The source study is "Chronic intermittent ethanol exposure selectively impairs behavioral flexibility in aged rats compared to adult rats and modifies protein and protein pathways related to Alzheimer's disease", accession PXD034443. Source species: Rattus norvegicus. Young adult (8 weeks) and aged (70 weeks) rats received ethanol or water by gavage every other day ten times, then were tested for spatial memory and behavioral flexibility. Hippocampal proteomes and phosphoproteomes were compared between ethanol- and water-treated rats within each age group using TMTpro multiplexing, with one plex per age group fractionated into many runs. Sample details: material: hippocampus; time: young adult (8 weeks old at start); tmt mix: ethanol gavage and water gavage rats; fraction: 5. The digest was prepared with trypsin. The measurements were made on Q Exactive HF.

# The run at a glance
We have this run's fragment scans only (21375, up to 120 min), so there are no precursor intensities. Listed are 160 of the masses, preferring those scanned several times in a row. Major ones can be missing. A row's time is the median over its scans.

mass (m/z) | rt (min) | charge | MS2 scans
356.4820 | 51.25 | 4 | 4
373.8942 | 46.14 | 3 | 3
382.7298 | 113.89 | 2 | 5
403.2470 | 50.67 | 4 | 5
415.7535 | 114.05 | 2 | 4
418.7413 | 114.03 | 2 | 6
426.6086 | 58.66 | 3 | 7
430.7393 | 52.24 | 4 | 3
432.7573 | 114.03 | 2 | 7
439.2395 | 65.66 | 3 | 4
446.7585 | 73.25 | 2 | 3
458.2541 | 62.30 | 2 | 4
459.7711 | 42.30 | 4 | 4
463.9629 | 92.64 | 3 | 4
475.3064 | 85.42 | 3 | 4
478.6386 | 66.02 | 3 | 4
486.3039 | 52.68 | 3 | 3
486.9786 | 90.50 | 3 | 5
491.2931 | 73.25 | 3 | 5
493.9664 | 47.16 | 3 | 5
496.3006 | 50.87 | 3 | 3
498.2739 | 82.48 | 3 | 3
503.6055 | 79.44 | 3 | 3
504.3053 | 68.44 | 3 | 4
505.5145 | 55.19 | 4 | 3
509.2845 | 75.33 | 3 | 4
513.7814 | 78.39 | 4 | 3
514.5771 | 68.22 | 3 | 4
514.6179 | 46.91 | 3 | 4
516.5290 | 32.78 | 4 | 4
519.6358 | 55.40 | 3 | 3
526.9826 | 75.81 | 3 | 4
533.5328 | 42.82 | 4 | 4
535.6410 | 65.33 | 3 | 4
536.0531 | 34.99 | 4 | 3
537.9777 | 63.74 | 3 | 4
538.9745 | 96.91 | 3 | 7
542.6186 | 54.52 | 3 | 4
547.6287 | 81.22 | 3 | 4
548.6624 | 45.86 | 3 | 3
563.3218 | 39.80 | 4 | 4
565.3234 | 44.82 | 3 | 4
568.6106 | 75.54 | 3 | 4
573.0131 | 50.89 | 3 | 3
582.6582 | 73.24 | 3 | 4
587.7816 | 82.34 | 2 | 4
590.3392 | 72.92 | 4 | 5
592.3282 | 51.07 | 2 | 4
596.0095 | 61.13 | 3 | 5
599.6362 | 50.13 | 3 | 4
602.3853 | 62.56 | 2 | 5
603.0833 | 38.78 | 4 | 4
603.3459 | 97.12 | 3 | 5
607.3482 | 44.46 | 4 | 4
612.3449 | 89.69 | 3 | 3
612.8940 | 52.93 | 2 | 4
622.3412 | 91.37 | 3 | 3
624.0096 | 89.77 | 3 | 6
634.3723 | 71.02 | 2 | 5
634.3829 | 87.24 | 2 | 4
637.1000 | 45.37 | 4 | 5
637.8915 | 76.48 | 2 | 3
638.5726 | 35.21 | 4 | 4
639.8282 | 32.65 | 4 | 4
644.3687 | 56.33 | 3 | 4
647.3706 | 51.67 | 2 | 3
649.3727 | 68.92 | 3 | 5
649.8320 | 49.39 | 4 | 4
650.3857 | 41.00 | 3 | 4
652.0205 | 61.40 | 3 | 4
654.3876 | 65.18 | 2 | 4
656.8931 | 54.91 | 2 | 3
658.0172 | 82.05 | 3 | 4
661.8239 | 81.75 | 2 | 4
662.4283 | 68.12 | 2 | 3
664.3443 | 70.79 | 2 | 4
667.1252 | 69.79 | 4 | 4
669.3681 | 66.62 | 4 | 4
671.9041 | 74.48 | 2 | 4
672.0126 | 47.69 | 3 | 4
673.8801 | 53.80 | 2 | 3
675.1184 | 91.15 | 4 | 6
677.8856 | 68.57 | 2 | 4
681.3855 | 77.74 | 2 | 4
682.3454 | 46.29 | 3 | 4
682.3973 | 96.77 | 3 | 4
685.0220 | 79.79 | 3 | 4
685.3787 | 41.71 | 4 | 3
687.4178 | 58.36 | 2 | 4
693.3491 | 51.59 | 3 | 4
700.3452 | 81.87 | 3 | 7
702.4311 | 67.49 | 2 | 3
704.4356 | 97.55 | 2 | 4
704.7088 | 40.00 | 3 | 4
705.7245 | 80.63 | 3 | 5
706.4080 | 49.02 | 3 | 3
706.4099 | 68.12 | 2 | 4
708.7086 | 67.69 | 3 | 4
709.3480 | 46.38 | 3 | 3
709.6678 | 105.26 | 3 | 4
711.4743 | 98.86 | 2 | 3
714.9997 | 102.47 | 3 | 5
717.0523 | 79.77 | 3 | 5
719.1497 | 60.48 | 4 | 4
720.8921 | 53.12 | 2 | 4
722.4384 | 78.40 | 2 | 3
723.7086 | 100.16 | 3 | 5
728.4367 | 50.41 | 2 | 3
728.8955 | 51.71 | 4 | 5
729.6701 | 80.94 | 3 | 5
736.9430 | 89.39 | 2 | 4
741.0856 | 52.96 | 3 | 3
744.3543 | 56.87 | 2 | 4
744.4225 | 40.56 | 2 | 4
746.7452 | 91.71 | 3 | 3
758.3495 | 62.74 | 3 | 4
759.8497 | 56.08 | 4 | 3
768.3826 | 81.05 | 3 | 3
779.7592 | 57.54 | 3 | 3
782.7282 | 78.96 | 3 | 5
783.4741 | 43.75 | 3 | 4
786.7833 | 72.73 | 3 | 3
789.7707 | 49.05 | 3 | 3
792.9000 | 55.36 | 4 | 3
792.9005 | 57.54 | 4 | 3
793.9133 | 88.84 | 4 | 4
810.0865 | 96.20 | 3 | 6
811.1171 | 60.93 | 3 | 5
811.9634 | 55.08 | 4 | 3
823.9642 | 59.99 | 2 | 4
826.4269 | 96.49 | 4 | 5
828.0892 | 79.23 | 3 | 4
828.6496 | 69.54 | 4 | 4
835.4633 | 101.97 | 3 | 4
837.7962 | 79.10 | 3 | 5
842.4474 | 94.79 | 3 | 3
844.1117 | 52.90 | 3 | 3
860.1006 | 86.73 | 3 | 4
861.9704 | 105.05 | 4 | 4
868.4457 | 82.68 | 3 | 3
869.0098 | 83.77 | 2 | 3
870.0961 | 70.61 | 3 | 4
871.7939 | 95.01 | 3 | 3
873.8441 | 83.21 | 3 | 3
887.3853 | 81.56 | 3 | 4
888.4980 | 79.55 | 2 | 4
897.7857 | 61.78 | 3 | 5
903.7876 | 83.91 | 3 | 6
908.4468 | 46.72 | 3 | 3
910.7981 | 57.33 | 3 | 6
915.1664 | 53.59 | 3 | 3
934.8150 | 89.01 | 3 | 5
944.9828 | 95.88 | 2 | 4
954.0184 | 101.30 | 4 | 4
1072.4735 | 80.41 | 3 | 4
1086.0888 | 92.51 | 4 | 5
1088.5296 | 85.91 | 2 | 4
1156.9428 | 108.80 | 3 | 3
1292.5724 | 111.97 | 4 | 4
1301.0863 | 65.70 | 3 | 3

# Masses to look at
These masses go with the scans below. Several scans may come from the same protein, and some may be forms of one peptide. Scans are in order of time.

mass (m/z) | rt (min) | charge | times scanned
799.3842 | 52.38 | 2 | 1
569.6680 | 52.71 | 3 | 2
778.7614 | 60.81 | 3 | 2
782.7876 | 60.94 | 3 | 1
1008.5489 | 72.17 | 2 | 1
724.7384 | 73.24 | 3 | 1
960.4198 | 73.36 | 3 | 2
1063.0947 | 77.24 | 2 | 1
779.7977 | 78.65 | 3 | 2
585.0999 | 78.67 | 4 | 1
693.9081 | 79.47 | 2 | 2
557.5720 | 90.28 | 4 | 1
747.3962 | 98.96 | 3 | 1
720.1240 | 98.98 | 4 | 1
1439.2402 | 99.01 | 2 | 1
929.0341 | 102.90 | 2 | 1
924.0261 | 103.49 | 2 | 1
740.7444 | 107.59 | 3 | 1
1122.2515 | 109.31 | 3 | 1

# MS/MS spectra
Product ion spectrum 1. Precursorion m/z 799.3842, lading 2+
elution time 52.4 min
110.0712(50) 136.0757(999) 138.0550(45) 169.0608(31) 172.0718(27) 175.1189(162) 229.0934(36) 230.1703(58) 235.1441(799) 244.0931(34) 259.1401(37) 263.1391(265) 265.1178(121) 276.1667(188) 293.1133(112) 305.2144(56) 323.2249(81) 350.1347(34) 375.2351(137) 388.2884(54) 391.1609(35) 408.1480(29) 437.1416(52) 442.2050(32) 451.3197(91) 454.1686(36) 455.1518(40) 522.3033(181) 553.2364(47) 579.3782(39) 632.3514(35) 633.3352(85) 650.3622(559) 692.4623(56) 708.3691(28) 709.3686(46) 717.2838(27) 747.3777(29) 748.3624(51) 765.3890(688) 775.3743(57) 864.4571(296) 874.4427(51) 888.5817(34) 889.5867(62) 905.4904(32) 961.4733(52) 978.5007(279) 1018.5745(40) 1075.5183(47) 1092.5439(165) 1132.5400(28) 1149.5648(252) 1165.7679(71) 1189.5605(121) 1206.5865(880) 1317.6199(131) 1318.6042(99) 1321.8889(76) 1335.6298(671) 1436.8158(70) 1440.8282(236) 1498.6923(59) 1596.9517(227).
Interpretation: VYEGGNNVDQFVTR
Estimated confidence: 99%
Source protein: N-terminal EF-hand calcium-binding protein 2 (Necab2, F1LQY6)
Explained peaks:
immonium Y 136.0757
internal GN 172.0718
y1 175.1189
internal NN 229.0934
a2 235.1441
internal DQ 244.0931
y2-NH3 259.1401
b2 263.1391
internal YE-CO 265.1178
y2 276.1667
internal YE 293.1133
internal YEG 350.1347
y3 375.2351
internal DQF 391.1609
y4 522.3033
y5-H2O 632.3514
y5-NH3 633.3352
y5 650.3622
b7-NH3 717.2838
y6-H2O 747.3777
y6-NH3 748.3624
y6 765.3890
y7 864.4571
y8-NH3 961.4733
y8 978.5007
y9-NH3 1075.5183
y9 1092.5439
y10-NH3 1132.5400
y10 1149.5648
y11-NH3 1189.5605
y11 1206.5865
y12-H2O 1317.6199
y12-NH3 1318.6042
y12 1335.6298
y13 1498.6923

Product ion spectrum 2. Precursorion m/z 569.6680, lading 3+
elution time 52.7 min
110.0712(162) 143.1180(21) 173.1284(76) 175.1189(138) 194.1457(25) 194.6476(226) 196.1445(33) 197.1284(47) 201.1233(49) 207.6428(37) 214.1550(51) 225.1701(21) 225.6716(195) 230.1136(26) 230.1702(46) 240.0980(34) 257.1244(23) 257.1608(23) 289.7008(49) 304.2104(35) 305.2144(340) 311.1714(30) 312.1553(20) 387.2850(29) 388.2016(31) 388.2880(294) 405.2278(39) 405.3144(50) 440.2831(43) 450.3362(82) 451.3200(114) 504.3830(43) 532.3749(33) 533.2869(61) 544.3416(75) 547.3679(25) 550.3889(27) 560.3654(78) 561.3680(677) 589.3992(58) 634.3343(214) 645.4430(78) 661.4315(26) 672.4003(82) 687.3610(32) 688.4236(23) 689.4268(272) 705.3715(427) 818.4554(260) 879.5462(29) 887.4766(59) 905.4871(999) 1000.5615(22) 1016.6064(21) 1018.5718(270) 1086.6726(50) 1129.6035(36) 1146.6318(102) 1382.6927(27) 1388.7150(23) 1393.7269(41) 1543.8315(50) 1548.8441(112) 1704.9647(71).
Interpretation: K(tmtpro)QQISLATQMVR
Estimated confidence: 90%
Competing matches: (tmtpro)-KQQISLATQMVR, 10%
Source protein: T-complex protein 1 subunit epsilon (Cct5, Q68FQ0)
Explained peaks under the best match:
internal IS-CO 173.1284
y1 175.1189
internal IS 201.1233
internal TQ 230.1136
internal QQ 257.1244
y2-NH3 257.1608
tag ion 305.2144
y3-NH3 388.2016
y3 405.2278
a1 405.3144
y4 533.2869
b2-NH3 544.3416
b2 561.3680
y5 634.3343
a3 661.4315
b3-NH3 672.4003
y6-H2O 687.3610
b3 689.4268
y6 705.3715
y7 818.4554
y8-H2O 887.4766
y8 905.4871
y9-H2O 1000.5615
y9 1018.5718
y10-NH3 1129.6035
y10 1146.6318

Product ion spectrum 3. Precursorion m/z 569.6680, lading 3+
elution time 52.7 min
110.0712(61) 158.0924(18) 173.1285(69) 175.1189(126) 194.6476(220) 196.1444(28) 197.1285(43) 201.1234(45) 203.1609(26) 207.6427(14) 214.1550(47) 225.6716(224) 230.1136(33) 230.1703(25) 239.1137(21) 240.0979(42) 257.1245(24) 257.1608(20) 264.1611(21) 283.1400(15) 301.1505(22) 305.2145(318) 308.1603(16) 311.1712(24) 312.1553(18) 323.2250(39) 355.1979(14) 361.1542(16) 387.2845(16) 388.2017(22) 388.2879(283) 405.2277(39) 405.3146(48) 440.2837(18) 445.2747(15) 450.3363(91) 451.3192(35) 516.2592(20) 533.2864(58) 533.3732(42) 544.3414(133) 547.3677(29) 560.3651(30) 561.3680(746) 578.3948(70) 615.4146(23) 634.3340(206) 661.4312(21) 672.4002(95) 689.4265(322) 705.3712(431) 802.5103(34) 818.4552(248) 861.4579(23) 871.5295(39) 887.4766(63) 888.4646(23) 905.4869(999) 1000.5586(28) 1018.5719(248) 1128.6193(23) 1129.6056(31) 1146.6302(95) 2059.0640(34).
Same precursor as scan 2 and at about the same time. The peaks in common include scan 2's y3, y4, y5, y6, y7, y8, y9 and y10.
Interpretation: K(tmtpro)QQISLATQMVR
Estimated confidence: 85%
Competing matches: (tmtpro)-KQQISLATQMVR, 15%
Source protein: T-complex protein 1 subunit epsilon (Cct5, Q68FQ0)
Explained peaks under the best match:
y1-NH3 158.0924
internal IS-CO 173.1285
y1 175.1189
internal IS 201.1234
internal TQ 230.1136
internal QQ 257.1245
y2-NH3 257.1608
internal ATQ-H2O 283.1400
internal ATQ 301.1505
tag ion 305.2145
internal TQM 361.1542
y3-NH3 388.2017
y3 405.2277
a1 405.3146
b5 2+ 445.2747
y4-NH3 516.2592
y4 533.2864
a2 533.3732
b2-NH3 544.3414
b2 561.3680
y5 634.3340
a3 661.4312
b3-NH3 672.4002
b3 689.4265
y6 705.3712
b4 802.5103
y7 818.4552
b5-H2O 871.5295
y8-H2O 887.4766
y8-NH3 888.4646
y8 905.4869
y9-H2O 1000.5586
y9 1018.5719
y10-H2O 1128.6193
y10-NH3 1129.6056
y10 1146.6302

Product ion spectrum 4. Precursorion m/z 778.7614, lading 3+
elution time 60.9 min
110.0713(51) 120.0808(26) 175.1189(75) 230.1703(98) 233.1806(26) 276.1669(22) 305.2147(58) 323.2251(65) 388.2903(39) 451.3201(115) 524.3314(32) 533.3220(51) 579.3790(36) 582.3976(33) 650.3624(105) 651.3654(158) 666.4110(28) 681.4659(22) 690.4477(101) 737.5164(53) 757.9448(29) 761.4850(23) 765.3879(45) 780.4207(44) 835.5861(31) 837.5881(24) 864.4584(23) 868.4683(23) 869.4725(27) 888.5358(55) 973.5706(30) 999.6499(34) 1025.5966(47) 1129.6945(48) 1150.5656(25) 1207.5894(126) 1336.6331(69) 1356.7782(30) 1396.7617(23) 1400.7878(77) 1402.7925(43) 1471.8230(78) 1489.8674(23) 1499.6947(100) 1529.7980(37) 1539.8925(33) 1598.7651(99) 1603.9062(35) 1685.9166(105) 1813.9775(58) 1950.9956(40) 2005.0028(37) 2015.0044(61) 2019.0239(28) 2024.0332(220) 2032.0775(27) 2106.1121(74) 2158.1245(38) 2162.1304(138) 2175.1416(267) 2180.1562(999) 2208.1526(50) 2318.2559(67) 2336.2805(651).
Relative to scan 1, the neutral mass is about 736.51 Da heavier. Shared peaks include that scan's y1, y2, y5, y6 and y7. Moved by the same mass: scan 1's b2 to 999.6499 (b3 here).
Interpretation: (tmtpro)-K(tmtpro)VYEGGNNVDQFVTR
Estimated confidence: 90%
Source protein: N-terminal EF-hand calcium-binding protein 2 (Necab2, F1LQY6)
Explained peaks:
immonium F 120.0808
y1 175.1189
y2 276.1669
tag ion 305.2147
y5 650.3624
b1 737.5164
y6 765.3879
y7 864.4584
b3 999.6499
b7 1356.7782

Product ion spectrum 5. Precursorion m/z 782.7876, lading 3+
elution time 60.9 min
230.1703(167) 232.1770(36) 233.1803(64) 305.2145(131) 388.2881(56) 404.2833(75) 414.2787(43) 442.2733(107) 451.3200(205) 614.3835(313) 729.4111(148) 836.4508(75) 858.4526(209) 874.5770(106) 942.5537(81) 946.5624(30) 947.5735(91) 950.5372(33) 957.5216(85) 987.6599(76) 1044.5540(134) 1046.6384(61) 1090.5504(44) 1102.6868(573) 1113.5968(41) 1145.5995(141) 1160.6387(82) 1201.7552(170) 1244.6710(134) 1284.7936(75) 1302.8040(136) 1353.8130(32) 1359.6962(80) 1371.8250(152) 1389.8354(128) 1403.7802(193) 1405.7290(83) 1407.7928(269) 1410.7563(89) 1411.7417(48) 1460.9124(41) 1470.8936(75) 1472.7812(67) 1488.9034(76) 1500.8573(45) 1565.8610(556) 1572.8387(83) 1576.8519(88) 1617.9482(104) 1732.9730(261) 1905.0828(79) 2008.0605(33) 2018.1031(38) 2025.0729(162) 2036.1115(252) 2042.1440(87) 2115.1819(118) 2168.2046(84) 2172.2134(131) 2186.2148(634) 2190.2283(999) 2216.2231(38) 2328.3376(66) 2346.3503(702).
Interpretation: (tmtpro)-HK(tmtpro)LDVTSVEDYK(tmtpro)
Estimated confidence: 99%
Source protein: T-complex protein 1 subunit epsilon (Cct5, Q68FQ0)
Explained peaks:
tag ion 305.2145
a1 414.2787
b1 442.2733
y1 451.3200
y2 614.3835
y3 729.4111
y4 858.4526
b2 874.5770
y5 957.5216
b3 987.6599
y6 1044.5540
b4 1102.6868
y7 1145.5995
b5 1201.7552
y8 1244.6710
b6-H2O 1284.7936
b6 1302.8040
y9 1359.6962
b7-H2O 1371.8250
b7 1389.8354
a8 1460.9124
b8-H2O 1470.8936
y10 1472.7812
b8 1488.9034
b9 1617.9482
b10 1732.9730
y11 1905.0828
precursor 2346.3503

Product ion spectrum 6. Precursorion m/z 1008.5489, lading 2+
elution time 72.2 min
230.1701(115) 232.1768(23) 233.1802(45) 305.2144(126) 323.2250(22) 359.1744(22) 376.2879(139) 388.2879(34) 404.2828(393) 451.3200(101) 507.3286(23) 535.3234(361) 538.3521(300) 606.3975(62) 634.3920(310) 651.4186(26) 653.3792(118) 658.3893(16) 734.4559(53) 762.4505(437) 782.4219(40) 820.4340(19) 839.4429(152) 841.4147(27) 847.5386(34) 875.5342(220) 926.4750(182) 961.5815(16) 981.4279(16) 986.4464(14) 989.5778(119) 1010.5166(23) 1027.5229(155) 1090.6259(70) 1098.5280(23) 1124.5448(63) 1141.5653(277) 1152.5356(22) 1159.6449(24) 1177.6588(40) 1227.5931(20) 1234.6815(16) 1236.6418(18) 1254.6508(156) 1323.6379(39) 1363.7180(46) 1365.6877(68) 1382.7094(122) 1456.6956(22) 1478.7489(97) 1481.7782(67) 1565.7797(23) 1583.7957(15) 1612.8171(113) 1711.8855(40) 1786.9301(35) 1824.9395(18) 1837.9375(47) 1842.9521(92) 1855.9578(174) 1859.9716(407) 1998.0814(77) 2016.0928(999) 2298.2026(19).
Interpretation: (tmtpro)-VMVQINTSGEDSK(tmtpro)
Estimated confidence: 99%
Source protein: Pyridoxal phosphate homeostasis protein (Plpbp, A0ABK0LN13)
Explained peaks:
tag ion 305.2144
internal MVQ 359.1744
a1 376.2879
b1 404.2828
y1 451.3200
a2 507.3286
b2 535.3234
y2 538.3521
a3 606.3975
b3 634.3920
y3 653.3792
a4 734.4559
b4 762.4505
y4 782.4219
y5 839.4429
a5 847.5386
b5 875.5342
y6 926.4750
a6 961.5815
b6 989.5778
y7 1027.5229
b7 1090.6259
y8-NH3 1124.5448
y8 1141.5653
b8-H2O 1159.6449
b8 1177.6588
b9 1234.6815
y9-H2O 1236.6418
y9 1254.6508
b10 1363.7180
y10-NH3 1365.6877
y10 1382.7094
b11 1478.7489
y11 1481.7782
b12 1565.7797
y12 1612.8171
precursor 2016.0928

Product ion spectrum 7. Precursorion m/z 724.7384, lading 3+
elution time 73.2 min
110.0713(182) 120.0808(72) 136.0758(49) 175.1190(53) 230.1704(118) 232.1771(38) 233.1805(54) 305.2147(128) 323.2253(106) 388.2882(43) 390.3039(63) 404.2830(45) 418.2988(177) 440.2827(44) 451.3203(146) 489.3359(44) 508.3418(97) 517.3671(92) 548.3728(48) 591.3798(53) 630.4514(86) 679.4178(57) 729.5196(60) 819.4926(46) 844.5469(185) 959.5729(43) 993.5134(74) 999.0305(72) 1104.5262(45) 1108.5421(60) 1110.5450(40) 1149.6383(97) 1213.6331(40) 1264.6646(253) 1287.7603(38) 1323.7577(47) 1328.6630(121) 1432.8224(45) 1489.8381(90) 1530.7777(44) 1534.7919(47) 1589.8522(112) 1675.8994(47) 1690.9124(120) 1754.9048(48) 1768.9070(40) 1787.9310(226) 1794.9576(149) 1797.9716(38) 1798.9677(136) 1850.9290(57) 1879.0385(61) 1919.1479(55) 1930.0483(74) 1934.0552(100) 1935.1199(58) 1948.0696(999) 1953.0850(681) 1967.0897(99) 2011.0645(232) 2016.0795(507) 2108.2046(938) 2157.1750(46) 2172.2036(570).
Interpretation: (tmtpro)-IVLVDDREC(cam)LM(ox)GK(tmtpro)
Estimated confidence: 90%
Source protein: Phosphoribosylformylglycinamidine synthase (Pfas, D4AB17)
Explained peaks:
tag ion 305.2147
a1 390.3039
b1 418.2988
y1 451.3203
y2 508.3418
b2 517.3671
y3-CH4SO 591.3798
b3 630.4514
b4 729.5196
b5 844.5469
b6 959.5729
y7-CH4SO 1149.6383
y7 1213.6331
y8-CH4SO 1264.6646
y8 1328.6630
y12-CH4SO 1690.9124
y12 1754.9048
precursor 2172.2036

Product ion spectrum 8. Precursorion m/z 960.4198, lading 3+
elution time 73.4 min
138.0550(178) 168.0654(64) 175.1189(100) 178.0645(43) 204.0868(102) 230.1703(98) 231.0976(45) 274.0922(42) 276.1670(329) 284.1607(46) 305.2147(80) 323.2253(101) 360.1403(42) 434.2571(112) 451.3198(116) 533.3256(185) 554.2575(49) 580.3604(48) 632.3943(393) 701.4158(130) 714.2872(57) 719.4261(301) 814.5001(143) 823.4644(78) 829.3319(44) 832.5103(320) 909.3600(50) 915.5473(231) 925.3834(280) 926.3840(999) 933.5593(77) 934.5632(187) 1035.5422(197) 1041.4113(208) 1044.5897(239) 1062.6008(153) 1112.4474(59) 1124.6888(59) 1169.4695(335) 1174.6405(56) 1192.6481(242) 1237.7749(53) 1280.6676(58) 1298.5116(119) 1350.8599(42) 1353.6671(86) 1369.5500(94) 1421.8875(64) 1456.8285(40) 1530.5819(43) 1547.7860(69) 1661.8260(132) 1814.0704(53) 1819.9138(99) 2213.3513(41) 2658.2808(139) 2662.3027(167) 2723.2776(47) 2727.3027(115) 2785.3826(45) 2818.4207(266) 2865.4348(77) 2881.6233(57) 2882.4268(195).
Interpretation: (tmtpro)-EVVSLTEEC(cam)C(cam)AEGADPNC(cam)YDTR
Estimated confidence: 99%
Source protein: Vitamin D-binding protein (Gc, P04276)
Explained peaks:
y1 175.1189
y2 276.1670
tag ion 305.2147
internal TEE 360.1403
b1 434.2571
b2 533.3256
y4 554.2575
b3 632.3943
b4-H2O 701.4158
y5 714.2872
b4 719.4261
b5-H2O 814.5001
b5 832.5103
b6-H2O 915.5473
y7 925.3834
b6 933.5593
b7-H2O 1044.5897
b7 1062.6008

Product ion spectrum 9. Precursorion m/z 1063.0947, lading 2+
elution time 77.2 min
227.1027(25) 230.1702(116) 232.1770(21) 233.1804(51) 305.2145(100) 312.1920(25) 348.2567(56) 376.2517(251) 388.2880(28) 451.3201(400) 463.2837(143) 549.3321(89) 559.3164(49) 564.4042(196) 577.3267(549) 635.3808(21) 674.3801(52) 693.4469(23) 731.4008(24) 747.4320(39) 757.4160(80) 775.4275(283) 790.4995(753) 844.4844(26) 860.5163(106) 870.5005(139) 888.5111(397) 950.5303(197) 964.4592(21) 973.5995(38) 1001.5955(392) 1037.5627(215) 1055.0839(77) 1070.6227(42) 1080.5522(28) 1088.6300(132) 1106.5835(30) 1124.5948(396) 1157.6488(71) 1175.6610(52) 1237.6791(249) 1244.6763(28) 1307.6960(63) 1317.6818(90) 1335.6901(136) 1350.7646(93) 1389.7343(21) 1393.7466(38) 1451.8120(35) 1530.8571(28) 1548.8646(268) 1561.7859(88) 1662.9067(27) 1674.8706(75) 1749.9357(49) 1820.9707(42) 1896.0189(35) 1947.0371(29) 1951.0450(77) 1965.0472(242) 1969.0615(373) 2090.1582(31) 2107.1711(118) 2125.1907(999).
Interpretation: (tmtpro)-ASNPTLLSSC(cam)PEIK(tmtpro)
Estimated confidence: 99%
Source protein: Pyridoxal phosphate homeostasis protein (Plpbp, A0ABK0LN13)
Explained peaks:
internal PE 227.1027
tag ion 305.2145
internal PTL 312.1920
a1 348.2567
b1 376.2517
y1 451.3201
b2 463.2837
a3 549.3321
b3-H2O 559.3164
y2 564.4042
b3 577.3267
b4 674.3801
y3 693.4469
a5 747.4320
b5-H2O 757.4160
b5 775.4275
y4 790.4995
a6 860.5163
b6-H2O 870.5005
b6 888.5111
y5 950.5303
a7 973.5995
b7 1001.5955
y6 1037.5627
b8-H2O 1070.6227
b8 1088.6300
y7-H2O 1106.5835
y7 1124.5948
b9-H2O 1157.6488
b9 1175.6610
y8 1237.6791
a10 1307.6960
b10-H2O 1317.6818
b10 1335.6901
y9 1350.7646
y10 1451.8120
y11-H2O 1530.8571
y11 1548.8646
b12 1561.7859
y12 1662.9067
b13 1674.8706
y13 1749.9357
precursor 2125.1907

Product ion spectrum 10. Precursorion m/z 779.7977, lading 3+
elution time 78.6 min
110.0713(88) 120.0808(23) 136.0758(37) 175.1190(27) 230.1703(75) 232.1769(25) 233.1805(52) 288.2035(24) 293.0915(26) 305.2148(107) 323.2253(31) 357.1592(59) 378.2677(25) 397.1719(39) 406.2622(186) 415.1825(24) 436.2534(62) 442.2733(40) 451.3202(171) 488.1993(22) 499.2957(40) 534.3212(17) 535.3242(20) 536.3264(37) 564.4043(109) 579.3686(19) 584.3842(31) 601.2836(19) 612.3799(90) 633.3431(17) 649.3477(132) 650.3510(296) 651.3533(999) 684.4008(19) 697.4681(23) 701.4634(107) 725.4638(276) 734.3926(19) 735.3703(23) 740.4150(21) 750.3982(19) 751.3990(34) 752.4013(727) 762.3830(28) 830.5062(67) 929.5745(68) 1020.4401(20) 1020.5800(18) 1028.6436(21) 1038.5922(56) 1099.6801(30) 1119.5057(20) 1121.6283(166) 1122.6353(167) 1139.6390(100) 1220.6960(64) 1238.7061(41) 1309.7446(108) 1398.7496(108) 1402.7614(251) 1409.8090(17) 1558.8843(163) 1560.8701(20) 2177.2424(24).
Interpretation: (tmtpro)-HGLLPSETVAVVEHIK(tmtpro)
Estimated confidence: 99%
Source protein: Pyridoxal phosphate homeostasis protein (Plpbp, A0ABK0LN13)
Explained peaks:
immonium H 110.0713
tag ion 305.2148
internal PSET 415.1825
b1 442.2733
y1 451.3202
b2 499.2957
y2 564.4043
a3 584.3842
b3 612.3799
a4 697.4681
y3 701.4634
b4 725.4638
y4 830.5062
y5 929.5745
b7-H2O 1020.5800
y6 1028.6436
b7 1038.5922
y7 1099.6801
b8-H2O 1121.6283
b8-H2O isotope 1122.6353
b8 1139.6390
b9-H2O 1220.6960
b9 1238.7061
b10 1309.7446

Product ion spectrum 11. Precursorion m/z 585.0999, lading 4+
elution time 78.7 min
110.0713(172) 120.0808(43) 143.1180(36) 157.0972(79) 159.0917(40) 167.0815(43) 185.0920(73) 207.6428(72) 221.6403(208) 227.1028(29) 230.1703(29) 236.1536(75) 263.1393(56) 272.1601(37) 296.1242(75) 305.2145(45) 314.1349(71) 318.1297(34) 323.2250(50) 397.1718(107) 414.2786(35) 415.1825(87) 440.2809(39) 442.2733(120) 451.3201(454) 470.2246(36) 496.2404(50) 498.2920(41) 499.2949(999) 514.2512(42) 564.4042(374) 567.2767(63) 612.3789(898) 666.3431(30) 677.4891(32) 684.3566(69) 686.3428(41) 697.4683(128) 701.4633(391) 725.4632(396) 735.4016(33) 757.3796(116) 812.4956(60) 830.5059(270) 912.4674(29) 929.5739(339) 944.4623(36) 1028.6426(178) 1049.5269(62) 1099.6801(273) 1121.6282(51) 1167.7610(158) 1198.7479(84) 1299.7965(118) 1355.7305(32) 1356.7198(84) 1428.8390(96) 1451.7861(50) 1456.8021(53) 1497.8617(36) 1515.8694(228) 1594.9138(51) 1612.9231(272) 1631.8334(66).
Same neutral mass as scan 10, at another charge and at about the same time. Recurring here: scan 10's b4, y1, y2, y3, y4, y5, y6 and y7.
Interpretation: (tmtpro)-HGLLPSETVAVVEHIK(tmtpro)
Estimated confidence: 99%
Source protein: Pyridoxal phosphate homeostasis protein (Plpbp, A0ABK0LN13)
Explained peaks:
immonium H 110.0713
internal PS-CO 157.0972
internal PS-H2O 167.0815
internal PS 185.0920
b1 2+ 221.6403
internal TVA 272.1601
internal PSE-H2O 296.1242
tag ion 305.2145
internal PSE 314.1349
internal SET 318.1297
a1 414.2786
internal PSET 415.1825
b1 442.2733
y1 451.3201
b2 499.2949
internal PSETV 514.2512
y2 564.4042
b3 612.3789
a4 697.4683
y3 701.4633
b4 725.4632
y4-H2O 812.4956
y4 830.5059
y5 929.5739
y6 1028.6426
y7 1099.6801
b8-H2O 1121.6282
y8 1198.7479
y9 1299.7965
y10 1428.8390
y11-H2O 1497.8617
y11 1515.8694
y12-H2O 1594.9138
y12 1612.9231

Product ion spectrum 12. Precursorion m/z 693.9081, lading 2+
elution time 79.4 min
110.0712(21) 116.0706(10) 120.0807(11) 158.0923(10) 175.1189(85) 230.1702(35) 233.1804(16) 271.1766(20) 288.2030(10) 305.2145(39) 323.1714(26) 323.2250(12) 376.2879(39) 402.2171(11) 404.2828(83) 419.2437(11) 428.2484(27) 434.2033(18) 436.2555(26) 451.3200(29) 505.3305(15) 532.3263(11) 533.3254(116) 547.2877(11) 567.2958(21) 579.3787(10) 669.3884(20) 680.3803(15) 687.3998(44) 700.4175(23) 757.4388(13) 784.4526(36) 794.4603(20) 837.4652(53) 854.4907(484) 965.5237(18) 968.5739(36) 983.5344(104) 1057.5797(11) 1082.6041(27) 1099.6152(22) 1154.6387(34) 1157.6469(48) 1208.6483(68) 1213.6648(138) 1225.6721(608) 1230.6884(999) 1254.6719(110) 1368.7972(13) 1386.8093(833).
Interpretation: (tmtpro)-VEPGPALMLR
Estimated confidence: 99%
Source protein: Phosphoribosylformylglycinamidine synthase (Pfas, D4AB17)
Explained peaks:
y1-NH3 158.0923
y1 175.1189
y2-NH3 271.1766
y2 288.2030
tag ion 305.2145
internal PGPA 323.1714
a1 376.2879
y3-NH3 402.2171
b1 404.2828
y3 419.2437
internal PGPAL 436.2555
a2 505.3305
y4 532.3263
b2 533.3254
internal PGPALM 567.2958
b4-H2O 669.3884
b4 687.3998
y6 700.4175
y7 757.4388
b5 784.4526
y8 854.4907
y9-H2O 965.5237
b7 968.5739
y9 983.5344
b8 1099.6152
precursor 1386.8093

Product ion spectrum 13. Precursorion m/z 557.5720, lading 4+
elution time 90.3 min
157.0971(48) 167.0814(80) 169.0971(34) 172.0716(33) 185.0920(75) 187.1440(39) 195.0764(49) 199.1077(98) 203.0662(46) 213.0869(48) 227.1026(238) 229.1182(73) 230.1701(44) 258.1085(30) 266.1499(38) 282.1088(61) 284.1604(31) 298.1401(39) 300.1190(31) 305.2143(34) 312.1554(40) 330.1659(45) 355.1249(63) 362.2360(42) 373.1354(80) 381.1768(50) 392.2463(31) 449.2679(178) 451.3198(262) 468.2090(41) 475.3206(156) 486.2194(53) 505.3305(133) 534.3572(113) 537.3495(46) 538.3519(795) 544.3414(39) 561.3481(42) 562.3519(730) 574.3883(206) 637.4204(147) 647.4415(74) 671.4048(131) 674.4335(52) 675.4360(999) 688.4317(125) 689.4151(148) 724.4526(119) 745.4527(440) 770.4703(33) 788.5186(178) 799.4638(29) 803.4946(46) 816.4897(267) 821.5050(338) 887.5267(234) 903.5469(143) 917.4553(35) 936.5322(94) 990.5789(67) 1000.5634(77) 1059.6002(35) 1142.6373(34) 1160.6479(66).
Interpretation: (tmtpro)-GSLLIDSSTIDPSVSK(tmtpro)
Estimated confidence: 99%
Source protein: 3-hydroxyisobutyrate dehydrogenase, mitochondrial (Hibadh, P29266)
Explained peaks:
internal PS-CO 157.0971
internal PS-H2O 167.0814
internal PS 185.0920
internal DS 203.0662
internal DP 213.0869
internal ID 229.1182
internal PSV-H2O 266.1499
internal DPS-H2O 282.1088
internal PSV 284.1604
internal DPS 300.1190
tag ion 305.2143
internal TID-H2O 312.1554
internal TID 330.1659
b1 362.2360
b2 449.2679
y1 451.3198
a3 534.3572
y2 538.3519
b3-H2O 544.3414
b3 562.3519
y3 637.4204
a4 647.4415
b4 675.4360
y4 724.4526
b5 788.5186
y5-H2O 803.4946
y5 821.5050
b6 903.5469
y6 936.5322
b7 990.5789
b8-H2O 1059.6002
b9-H2O 1160.6479

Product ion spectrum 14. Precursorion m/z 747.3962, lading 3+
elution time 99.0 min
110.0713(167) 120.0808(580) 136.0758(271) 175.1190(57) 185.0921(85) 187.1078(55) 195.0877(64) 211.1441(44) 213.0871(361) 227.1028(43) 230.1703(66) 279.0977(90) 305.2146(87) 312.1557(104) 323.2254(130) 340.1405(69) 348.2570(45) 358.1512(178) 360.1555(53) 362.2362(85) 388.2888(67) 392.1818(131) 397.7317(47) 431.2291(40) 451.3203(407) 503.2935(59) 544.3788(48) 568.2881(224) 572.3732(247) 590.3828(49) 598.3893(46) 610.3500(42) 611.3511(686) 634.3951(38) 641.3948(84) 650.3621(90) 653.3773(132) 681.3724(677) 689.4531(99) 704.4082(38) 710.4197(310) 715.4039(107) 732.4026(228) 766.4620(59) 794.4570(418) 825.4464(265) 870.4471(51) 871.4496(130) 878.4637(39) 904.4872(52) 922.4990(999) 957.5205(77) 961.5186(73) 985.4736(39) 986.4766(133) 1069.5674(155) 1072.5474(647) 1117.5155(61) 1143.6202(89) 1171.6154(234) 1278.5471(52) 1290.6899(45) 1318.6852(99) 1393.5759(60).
Interpretation: HGYPLILYDVFPDVC(cam)K(tmtpro)
Estimated confidence: 99%
Source protein: 3-hydroxyisobutyrate dehydrogenase, mitochondrial (Hibadh, P29266)
Explained peaks:
immonium H 110.0713
immonium F 120.0808
immonium Y 136.0758
internal PD-CO 185.0921
b2 195.0877
internal PL 211.1441
internal PD 213.0871
internal YD 279.0977
tag ion 305.2146
internal PDV 312.1557
b3-H2O 340.1405
b3 358.1512
internal FPD 360.1555
internal LYD 392.1818
b7 2+ 397.7317
internal GYPL 431.2291
y1 451.3203
b5 568.2881
y2 611.3511
a6 653.3773
b6 681.3724
y3 710.4197
internal PLILYD 715.4039
a7 766.4620
b7 794.4570
y4 825.4464
y5-H2O 904.4872
y5 922.4990
b8 957.5205
y6 1069.5674
b9 1072.5474
a10 1143.6202
b10 1171.6154
a11 1290.6899
b11 1318.6852

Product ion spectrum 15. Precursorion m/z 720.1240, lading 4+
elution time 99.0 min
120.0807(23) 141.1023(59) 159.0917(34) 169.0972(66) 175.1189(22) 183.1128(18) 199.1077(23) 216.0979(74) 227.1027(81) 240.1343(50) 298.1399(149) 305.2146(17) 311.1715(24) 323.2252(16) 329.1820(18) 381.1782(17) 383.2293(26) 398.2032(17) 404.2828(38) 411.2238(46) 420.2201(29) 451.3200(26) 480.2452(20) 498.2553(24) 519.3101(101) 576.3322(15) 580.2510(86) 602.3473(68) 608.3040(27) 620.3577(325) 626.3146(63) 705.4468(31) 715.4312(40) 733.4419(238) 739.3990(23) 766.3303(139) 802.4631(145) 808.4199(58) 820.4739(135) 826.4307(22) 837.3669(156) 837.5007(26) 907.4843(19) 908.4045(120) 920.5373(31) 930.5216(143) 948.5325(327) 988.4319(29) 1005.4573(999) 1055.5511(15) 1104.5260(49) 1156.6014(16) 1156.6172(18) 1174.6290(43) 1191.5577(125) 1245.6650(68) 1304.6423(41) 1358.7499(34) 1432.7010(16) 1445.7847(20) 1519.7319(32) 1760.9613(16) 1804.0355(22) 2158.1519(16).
Interpretation: (tmtpro)-VDTLSQPEALSQISVPAAWC(cam)TSGR
Estimated confidence: 99%
Source protein: N-terminal EF-hand calcium-binding protein 2 (Necab2, F1LQY6)
Explained peaks:
internal PA-CO 141.1023
immonium W 159.0917
internal PA 169.0972
y1 175.1189
internal PE-CO 199.1077
internal SQ 216.0979
internal PE 227.1027
internal PAA 240.1343
internal PEA 298.1399
tag ion 305.2146
internal LSQ-H2O 311.1715
internal LSQ 329.1820
b1 404.2828
internal PEAL 411.2238
y4 420.2201
internal PEALS 498.2553
b2 519.3101
y5 580.2510
b3-H2O 602.3473
b3 620.3577
internal PEALSQ 626.3146
a4 705.4468
b4-H2O 715.4312
b4 733.4419
y6 766.3303
b5-H2O 802.4631
b5 820.4739
y7 837.3669
y8 908.4045
a6 920.5373
b6-H2O 930.5216
b6 948.5325
y9-NH3 988.4319
y9 1005.4573
y10 1104.5260
b8-H2O 1156.6172
b8 1174.6290
y11 1191.5577
b9 1245.6650
y12 1304.6423
b10 1358.7499
y13 1432.7010
b11 1445.7847
y14 1519.7319

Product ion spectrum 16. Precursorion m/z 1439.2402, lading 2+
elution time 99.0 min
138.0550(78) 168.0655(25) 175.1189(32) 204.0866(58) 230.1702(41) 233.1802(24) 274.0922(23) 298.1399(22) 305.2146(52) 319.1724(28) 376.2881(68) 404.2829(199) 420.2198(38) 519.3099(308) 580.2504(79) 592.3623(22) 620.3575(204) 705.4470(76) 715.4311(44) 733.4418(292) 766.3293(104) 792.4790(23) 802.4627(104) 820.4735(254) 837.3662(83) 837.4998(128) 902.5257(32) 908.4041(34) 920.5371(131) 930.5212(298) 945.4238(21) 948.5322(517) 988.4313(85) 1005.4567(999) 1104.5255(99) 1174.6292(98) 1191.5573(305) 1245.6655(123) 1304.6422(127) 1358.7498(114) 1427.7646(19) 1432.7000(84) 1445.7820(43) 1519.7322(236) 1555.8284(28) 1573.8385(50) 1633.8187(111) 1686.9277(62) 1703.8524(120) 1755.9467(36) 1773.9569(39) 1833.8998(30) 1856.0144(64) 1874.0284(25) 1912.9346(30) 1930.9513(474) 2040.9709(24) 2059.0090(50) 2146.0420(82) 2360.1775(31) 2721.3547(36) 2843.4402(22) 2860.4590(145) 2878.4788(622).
The same neutral mass as scan 15, in a different charge state and at about the same time. The peaks in common include that scan's y7, y8, y9, y10, y11, y12, y13 and y14.
Interpretation: (tmtpro)-VDTLSQPEALSQISVPAAWC(cam)TSGR
Estimated confidence: 99%
Source protein: N-terminal EF-hand calcium-binding protein 2 (Necab2, F1LQY6)
Explained peaks:
y1 175.1189
internal PEA 298.1399
tag ion 305.2146
y3 319.1724
a1 376.2881
b1 404.2829
y4 420.2198
b2 519.3099
y5 580.2504
a3 592.3623
b3 620.3575
a4 705.4470
b4-H2O 715.4311
b4 733.4418
y6 766.3293
a5 792.4790
b5-H2O 802.4627
b5 820.4735
y7 837.3662
y8 908.4041
a6 920.5371
b6-H2O 930.5212
b6 948.5322
y9-NH3 988.4313
y9 1005.4567
y10 1104.5255
b8 1174.6292
y11 1191.5573
b9 1245.6655
y12 1304.6422
b10 1358.7498
b11-H2O 1427.7646
y13 1432.7000
b11 1445.7820
y14 1519.7322
b12-H2O 1555.8284
b12 1573.8385
b13 1686.9277
y16 1703.8524
b14-H2O 1755.9467
b14 1773.9569
y18-NH3 1912.9346
y19-NH3 2040.9709

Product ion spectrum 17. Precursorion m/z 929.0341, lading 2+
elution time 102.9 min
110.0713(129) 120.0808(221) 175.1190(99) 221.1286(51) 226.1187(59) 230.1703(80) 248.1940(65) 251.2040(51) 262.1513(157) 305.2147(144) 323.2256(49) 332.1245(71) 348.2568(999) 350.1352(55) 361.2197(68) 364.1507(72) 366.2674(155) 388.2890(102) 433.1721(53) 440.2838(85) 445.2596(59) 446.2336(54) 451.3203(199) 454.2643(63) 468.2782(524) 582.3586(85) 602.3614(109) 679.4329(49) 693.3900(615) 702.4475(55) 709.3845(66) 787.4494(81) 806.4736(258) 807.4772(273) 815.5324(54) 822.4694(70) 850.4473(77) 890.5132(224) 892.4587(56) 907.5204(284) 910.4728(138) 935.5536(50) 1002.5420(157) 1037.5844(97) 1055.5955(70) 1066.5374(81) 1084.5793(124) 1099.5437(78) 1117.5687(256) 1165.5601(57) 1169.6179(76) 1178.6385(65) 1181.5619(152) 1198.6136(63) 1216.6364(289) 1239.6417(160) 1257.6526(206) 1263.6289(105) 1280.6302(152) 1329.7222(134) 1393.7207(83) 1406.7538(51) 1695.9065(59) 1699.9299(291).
Interpretation: (tmtpro)-FQELLQDLDK(tmtpro)
Estimated confidence: 90%
Source protein: Large ribosomal subunit protein mL64 (Gadd45gip1, Q5XJW2)
Explained peaks:
immonium F 120.0808
tag ion 305.2147
y1 451.3203
y3 679.4329
b3 709.3845
b4 822.4694
b5 935.5536
b7 1178.6385
b9 1406.7538

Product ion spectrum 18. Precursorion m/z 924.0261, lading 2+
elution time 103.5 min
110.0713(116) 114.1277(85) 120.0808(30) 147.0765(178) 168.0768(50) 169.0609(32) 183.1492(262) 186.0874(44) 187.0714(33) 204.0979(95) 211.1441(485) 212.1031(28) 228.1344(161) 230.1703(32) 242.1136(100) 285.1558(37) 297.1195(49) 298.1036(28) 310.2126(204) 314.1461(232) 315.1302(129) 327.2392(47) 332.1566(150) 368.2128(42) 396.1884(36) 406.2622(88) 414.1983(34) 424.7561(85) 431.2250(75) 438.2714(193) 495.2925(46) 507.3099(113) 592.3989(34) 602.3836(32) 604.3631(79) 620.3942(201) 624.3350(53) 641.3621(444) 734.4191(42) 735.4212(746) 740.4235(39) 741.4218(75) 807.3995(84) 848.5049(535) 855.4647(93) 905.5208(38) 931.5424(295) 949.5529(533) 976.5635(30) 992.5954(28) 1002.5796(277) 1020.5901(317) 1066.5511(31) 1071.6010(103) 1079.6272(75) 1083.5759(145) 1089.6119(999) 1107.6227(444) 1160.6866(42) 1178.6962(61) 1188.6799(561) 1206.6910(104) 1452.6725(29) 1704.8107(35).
Interpretation: (tmtpro)-TTIDLTASVPLVQGQ
Estimated confidence: 99%
Source protein: Pyridoxal phosphate homeostasis protein (Plpbp, A0ABK0LN13)
Explained peaks:
y1 147.0765
internal PL-CO 183.1492
y2-H2O 186.0874
y2-NH3 187.0714
y2 204.0979
internal PL 211.1441
internal VQ 228.1344
internal VQG 285.1558
internal VPL 310.2126
y3-H2O 314.1461
y3-NH3 315.1302
y3 332.1566
b1 406.2622
y4-NH3 414.1983
y4 431.2250
internal PLVQ 438.2714
internal PLVQG 495.2925
b2 507.3099
a3 592.3989
b3-H2O 602.3836
b3 620.3942
y6-NH3 624.3350
y6 641.3621
b4 735.4212
y7 740.4235
b5 848.5049
b6-H2O 931.5424
b6 949.5529
a7 992.5954
b7-H2O 1002.5796
b7 1020.5901
a8 1079.6272
b8-H2O 1089.6119
b8 1107.6227
a9 1178.6962
b9-H2O 1188.6799
b9 1206.6910

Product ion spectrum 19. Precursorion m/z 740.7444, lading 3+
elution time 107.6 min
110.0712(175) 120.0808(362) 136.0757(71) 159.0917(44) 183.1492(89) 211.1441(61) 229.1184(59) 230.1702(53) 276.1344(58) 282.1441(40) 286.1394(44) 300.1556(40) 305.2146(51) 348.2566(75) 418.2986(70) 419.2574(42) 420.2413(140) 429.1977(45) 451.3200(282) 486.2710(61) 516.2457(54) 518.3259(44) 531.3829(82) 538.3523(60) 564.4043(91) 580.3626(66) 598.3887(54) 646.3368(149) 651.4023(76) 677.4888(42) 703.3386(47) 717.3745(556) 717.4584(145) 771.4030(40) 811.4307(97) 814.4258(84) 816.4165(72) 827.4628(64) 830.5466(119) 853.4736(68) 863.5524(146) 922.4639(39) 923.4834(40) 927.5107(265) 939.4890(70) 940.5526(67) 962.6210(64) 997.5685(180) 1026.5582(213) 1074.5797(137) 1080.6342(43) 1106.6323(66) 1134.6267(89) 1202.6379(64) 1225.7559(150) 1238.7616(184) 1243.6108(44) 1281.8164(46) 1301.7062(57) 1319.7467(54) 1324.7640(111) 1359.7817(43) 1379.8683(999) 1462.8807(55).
Interpretation: (tmtpro)-LLWLFGC(cam)PLLQDDVAR
Estimated confidence: 99%
Source protein: Phosphoribosylformylglycinamidine synthase (Pfas, D4AB17)
Explained peaks:
immonium F 120.0808
immonium W 159.0917
tag ion 305.2146
b1 418.2986
b2 531.3829
y6 703.3386
b3 717.4584
y7 816.4165
b4 830.5466
y9 1026.5582
y11 1243.6108

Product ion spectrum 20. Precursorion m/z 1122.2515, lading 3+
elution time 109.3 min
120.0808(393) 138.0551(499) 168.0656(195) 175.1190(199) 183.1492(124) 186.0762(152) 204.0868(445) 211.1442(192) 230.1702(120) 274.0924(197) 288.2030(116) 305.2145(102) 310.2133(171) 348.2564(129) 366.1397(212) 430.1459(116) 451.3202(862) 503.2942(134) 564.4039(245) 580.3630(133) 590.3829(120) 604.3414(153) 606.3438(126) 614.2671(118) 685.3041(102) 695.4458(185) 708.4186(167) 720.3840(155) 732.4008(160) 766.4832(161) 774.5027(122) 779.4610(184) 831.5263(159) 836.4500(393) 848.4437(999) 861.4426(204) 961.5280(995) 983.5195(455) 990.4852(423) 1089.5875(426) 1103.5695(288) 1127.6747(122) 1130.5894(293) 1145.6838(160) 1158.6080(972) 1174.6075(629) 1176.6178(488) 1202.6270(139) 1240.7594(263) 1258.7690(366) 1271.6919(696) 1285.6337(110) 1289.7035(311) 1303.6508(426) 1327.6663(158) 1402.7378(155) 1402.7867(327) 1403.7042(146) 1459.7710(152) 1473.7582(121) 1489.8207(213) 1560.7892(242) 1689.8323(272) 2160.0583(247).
Interpretation: (tmtpro)-ETANQIQSLLSSVESAVEAIEEQTSQIR
Estimated confidence: 99%
Source protein: N-terminal EF-hand calcium-binding protein 2 (Necab2, F1LQY6)
Explained peaks:
y1 175.1190
y2 288.2030
tag ion 305.2145
y4 503.2942
y5 604.3414
b3 606.3438
b4 720.3840
y6 732.4008
b5 848.4437
y7 861.4426
b6 961.5280
y8 990.4852
b7 1089.5875
y9 1103.5695
b8-H2O 1158.6080
y10 1174.6075
b8 1176.6178
b9-H2O 1271.6919
y11-H2O 1285.6337
b9 1289.7035
y11 1303.6508
b10 1402.7867
y13 1473.7582
b11 1489.8207
y14 1560.7892
y15 1689.8323
Probably mixed in: (tmtpro)-LLSGVGIGGSIPIVFSYFSEFLAQEK(tmtpro), 3+, precursor 1122.97. Ions: y1 451.3202, y2 580.3630, y3 708.4186, b5 774.5027, y4 779.4610, b6 831.5263, b10 1145.6838, b11 1258.7690

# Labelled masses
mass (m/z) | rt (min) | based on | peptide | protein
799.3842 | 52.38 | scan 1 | VYEGGNNVDQFVTR | Necab2
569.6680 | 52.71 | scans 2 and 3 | K(tmtpro)QQISLATQMVR (site uncertain) | Cct5
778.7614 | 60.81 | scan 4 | (tmtpro)-K(tmtpro)VYEGGNNVDQFVTR | Necab2
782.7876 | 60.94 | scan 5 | (tmtpro)-HK(tmtpro)LDVTSVEDYK(tmtpro) | Cct5
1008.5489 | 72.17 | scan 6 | (tmtpro)-VMVQINTSGEDSK(tmtpro) | Plpbp
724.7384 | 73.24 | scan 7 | (tmtpro)-IVLVDDREC(cam)LM(ox)GK(tmtpro) | Pfas
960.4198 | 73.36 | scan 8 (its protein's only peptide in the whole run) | (tmtpro)-EVVSLTEEC(cam)C(cam)AEGADPNC(cam)YDTR | Gc (rests on one peptide)
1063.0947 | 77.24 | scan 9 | (tmtpro)-ASNPTLLSSC(cam)PEIK(tmtpro) | Plpbp
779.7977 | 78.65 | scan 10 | (tmtpro)-HGLLPSETVAVVEHIK(tmtpro) | Plpbp
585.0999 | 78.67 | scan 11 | (tmtpro)-HGLLPSETVAVVEHIK(tmtpro) | Plpbp
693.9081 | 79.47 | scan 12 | (tmtpro)-VEPGPALMLR | Pfas
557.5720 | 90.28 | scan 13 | (tmtpro)-GSLLIDSSTIDPSVSK(tmtpro) | Hibadh
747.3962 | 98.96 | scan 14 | HGYPLILYDVFPDVC(cam)K(tmtpro) | Hibadh
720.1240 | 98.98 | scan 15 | (tmtpro)-VDTLSQPEALSQISVPAAWC(cam)TSGR | Necab2
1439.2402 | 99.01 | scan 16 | (tmtpro)-VDTLSQPEALSQISVPAAWC(cam)TSGR | Necab2
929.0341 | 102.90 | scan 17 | (tmtpro)-FQELLQDLDK(tmtpro) | Gadd45gip1
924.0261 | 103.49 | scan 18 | (tmtpro)-TTIDLTASVPLVQGQ | Plpbp
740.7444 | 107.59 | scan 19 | (tmtpro)-LLWLFGC(cam)PLLQDDVAR | Pfas
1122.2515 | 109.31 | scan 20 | (tmtpro)-ETANQIQSLLSSVESAVEAIEEQTSQIR | Necab2

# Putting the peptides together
- Scans 1, 4, 15, 16 and 20: 4 peptides of N-terminal EF-hand calcium-binding protein 2 (Necab2, F1LQY6). These scans cover residues 156-170, 175-202 and 365-388 of its 389 residues.
- Scans 2, 3 and 5: 2 peptides of T-complex protein 1 subunit epsilon (Cct5, Q68FQ0). These scans cover residues 264-275 and 514-525 of its 541 residues.
- Scans 6, 9, 10, 11 and 18: 4 peptides of Pyridoxal phosphate homeostasis protein (Plpbp, A0ABK0LN13). These scans cover residues 77-90, 141-169 and 283-297 of its 297 residues.
- Scans 7, 12 and 19: 3 peptides of Phosphoribosylformylglycinamidine synthase (Pfas, D4AB17). These scans cover residues 60-75, 598-610 and 1210-1219 of its 1337 residues.
- Scans 13 and 14: 2 peptides of 3-hydroxyisobutyrate dehydrogenase, mitochondrial (Hibadh, P29266). These scans cover residues 60-75 and 125-140 of its 335 residues.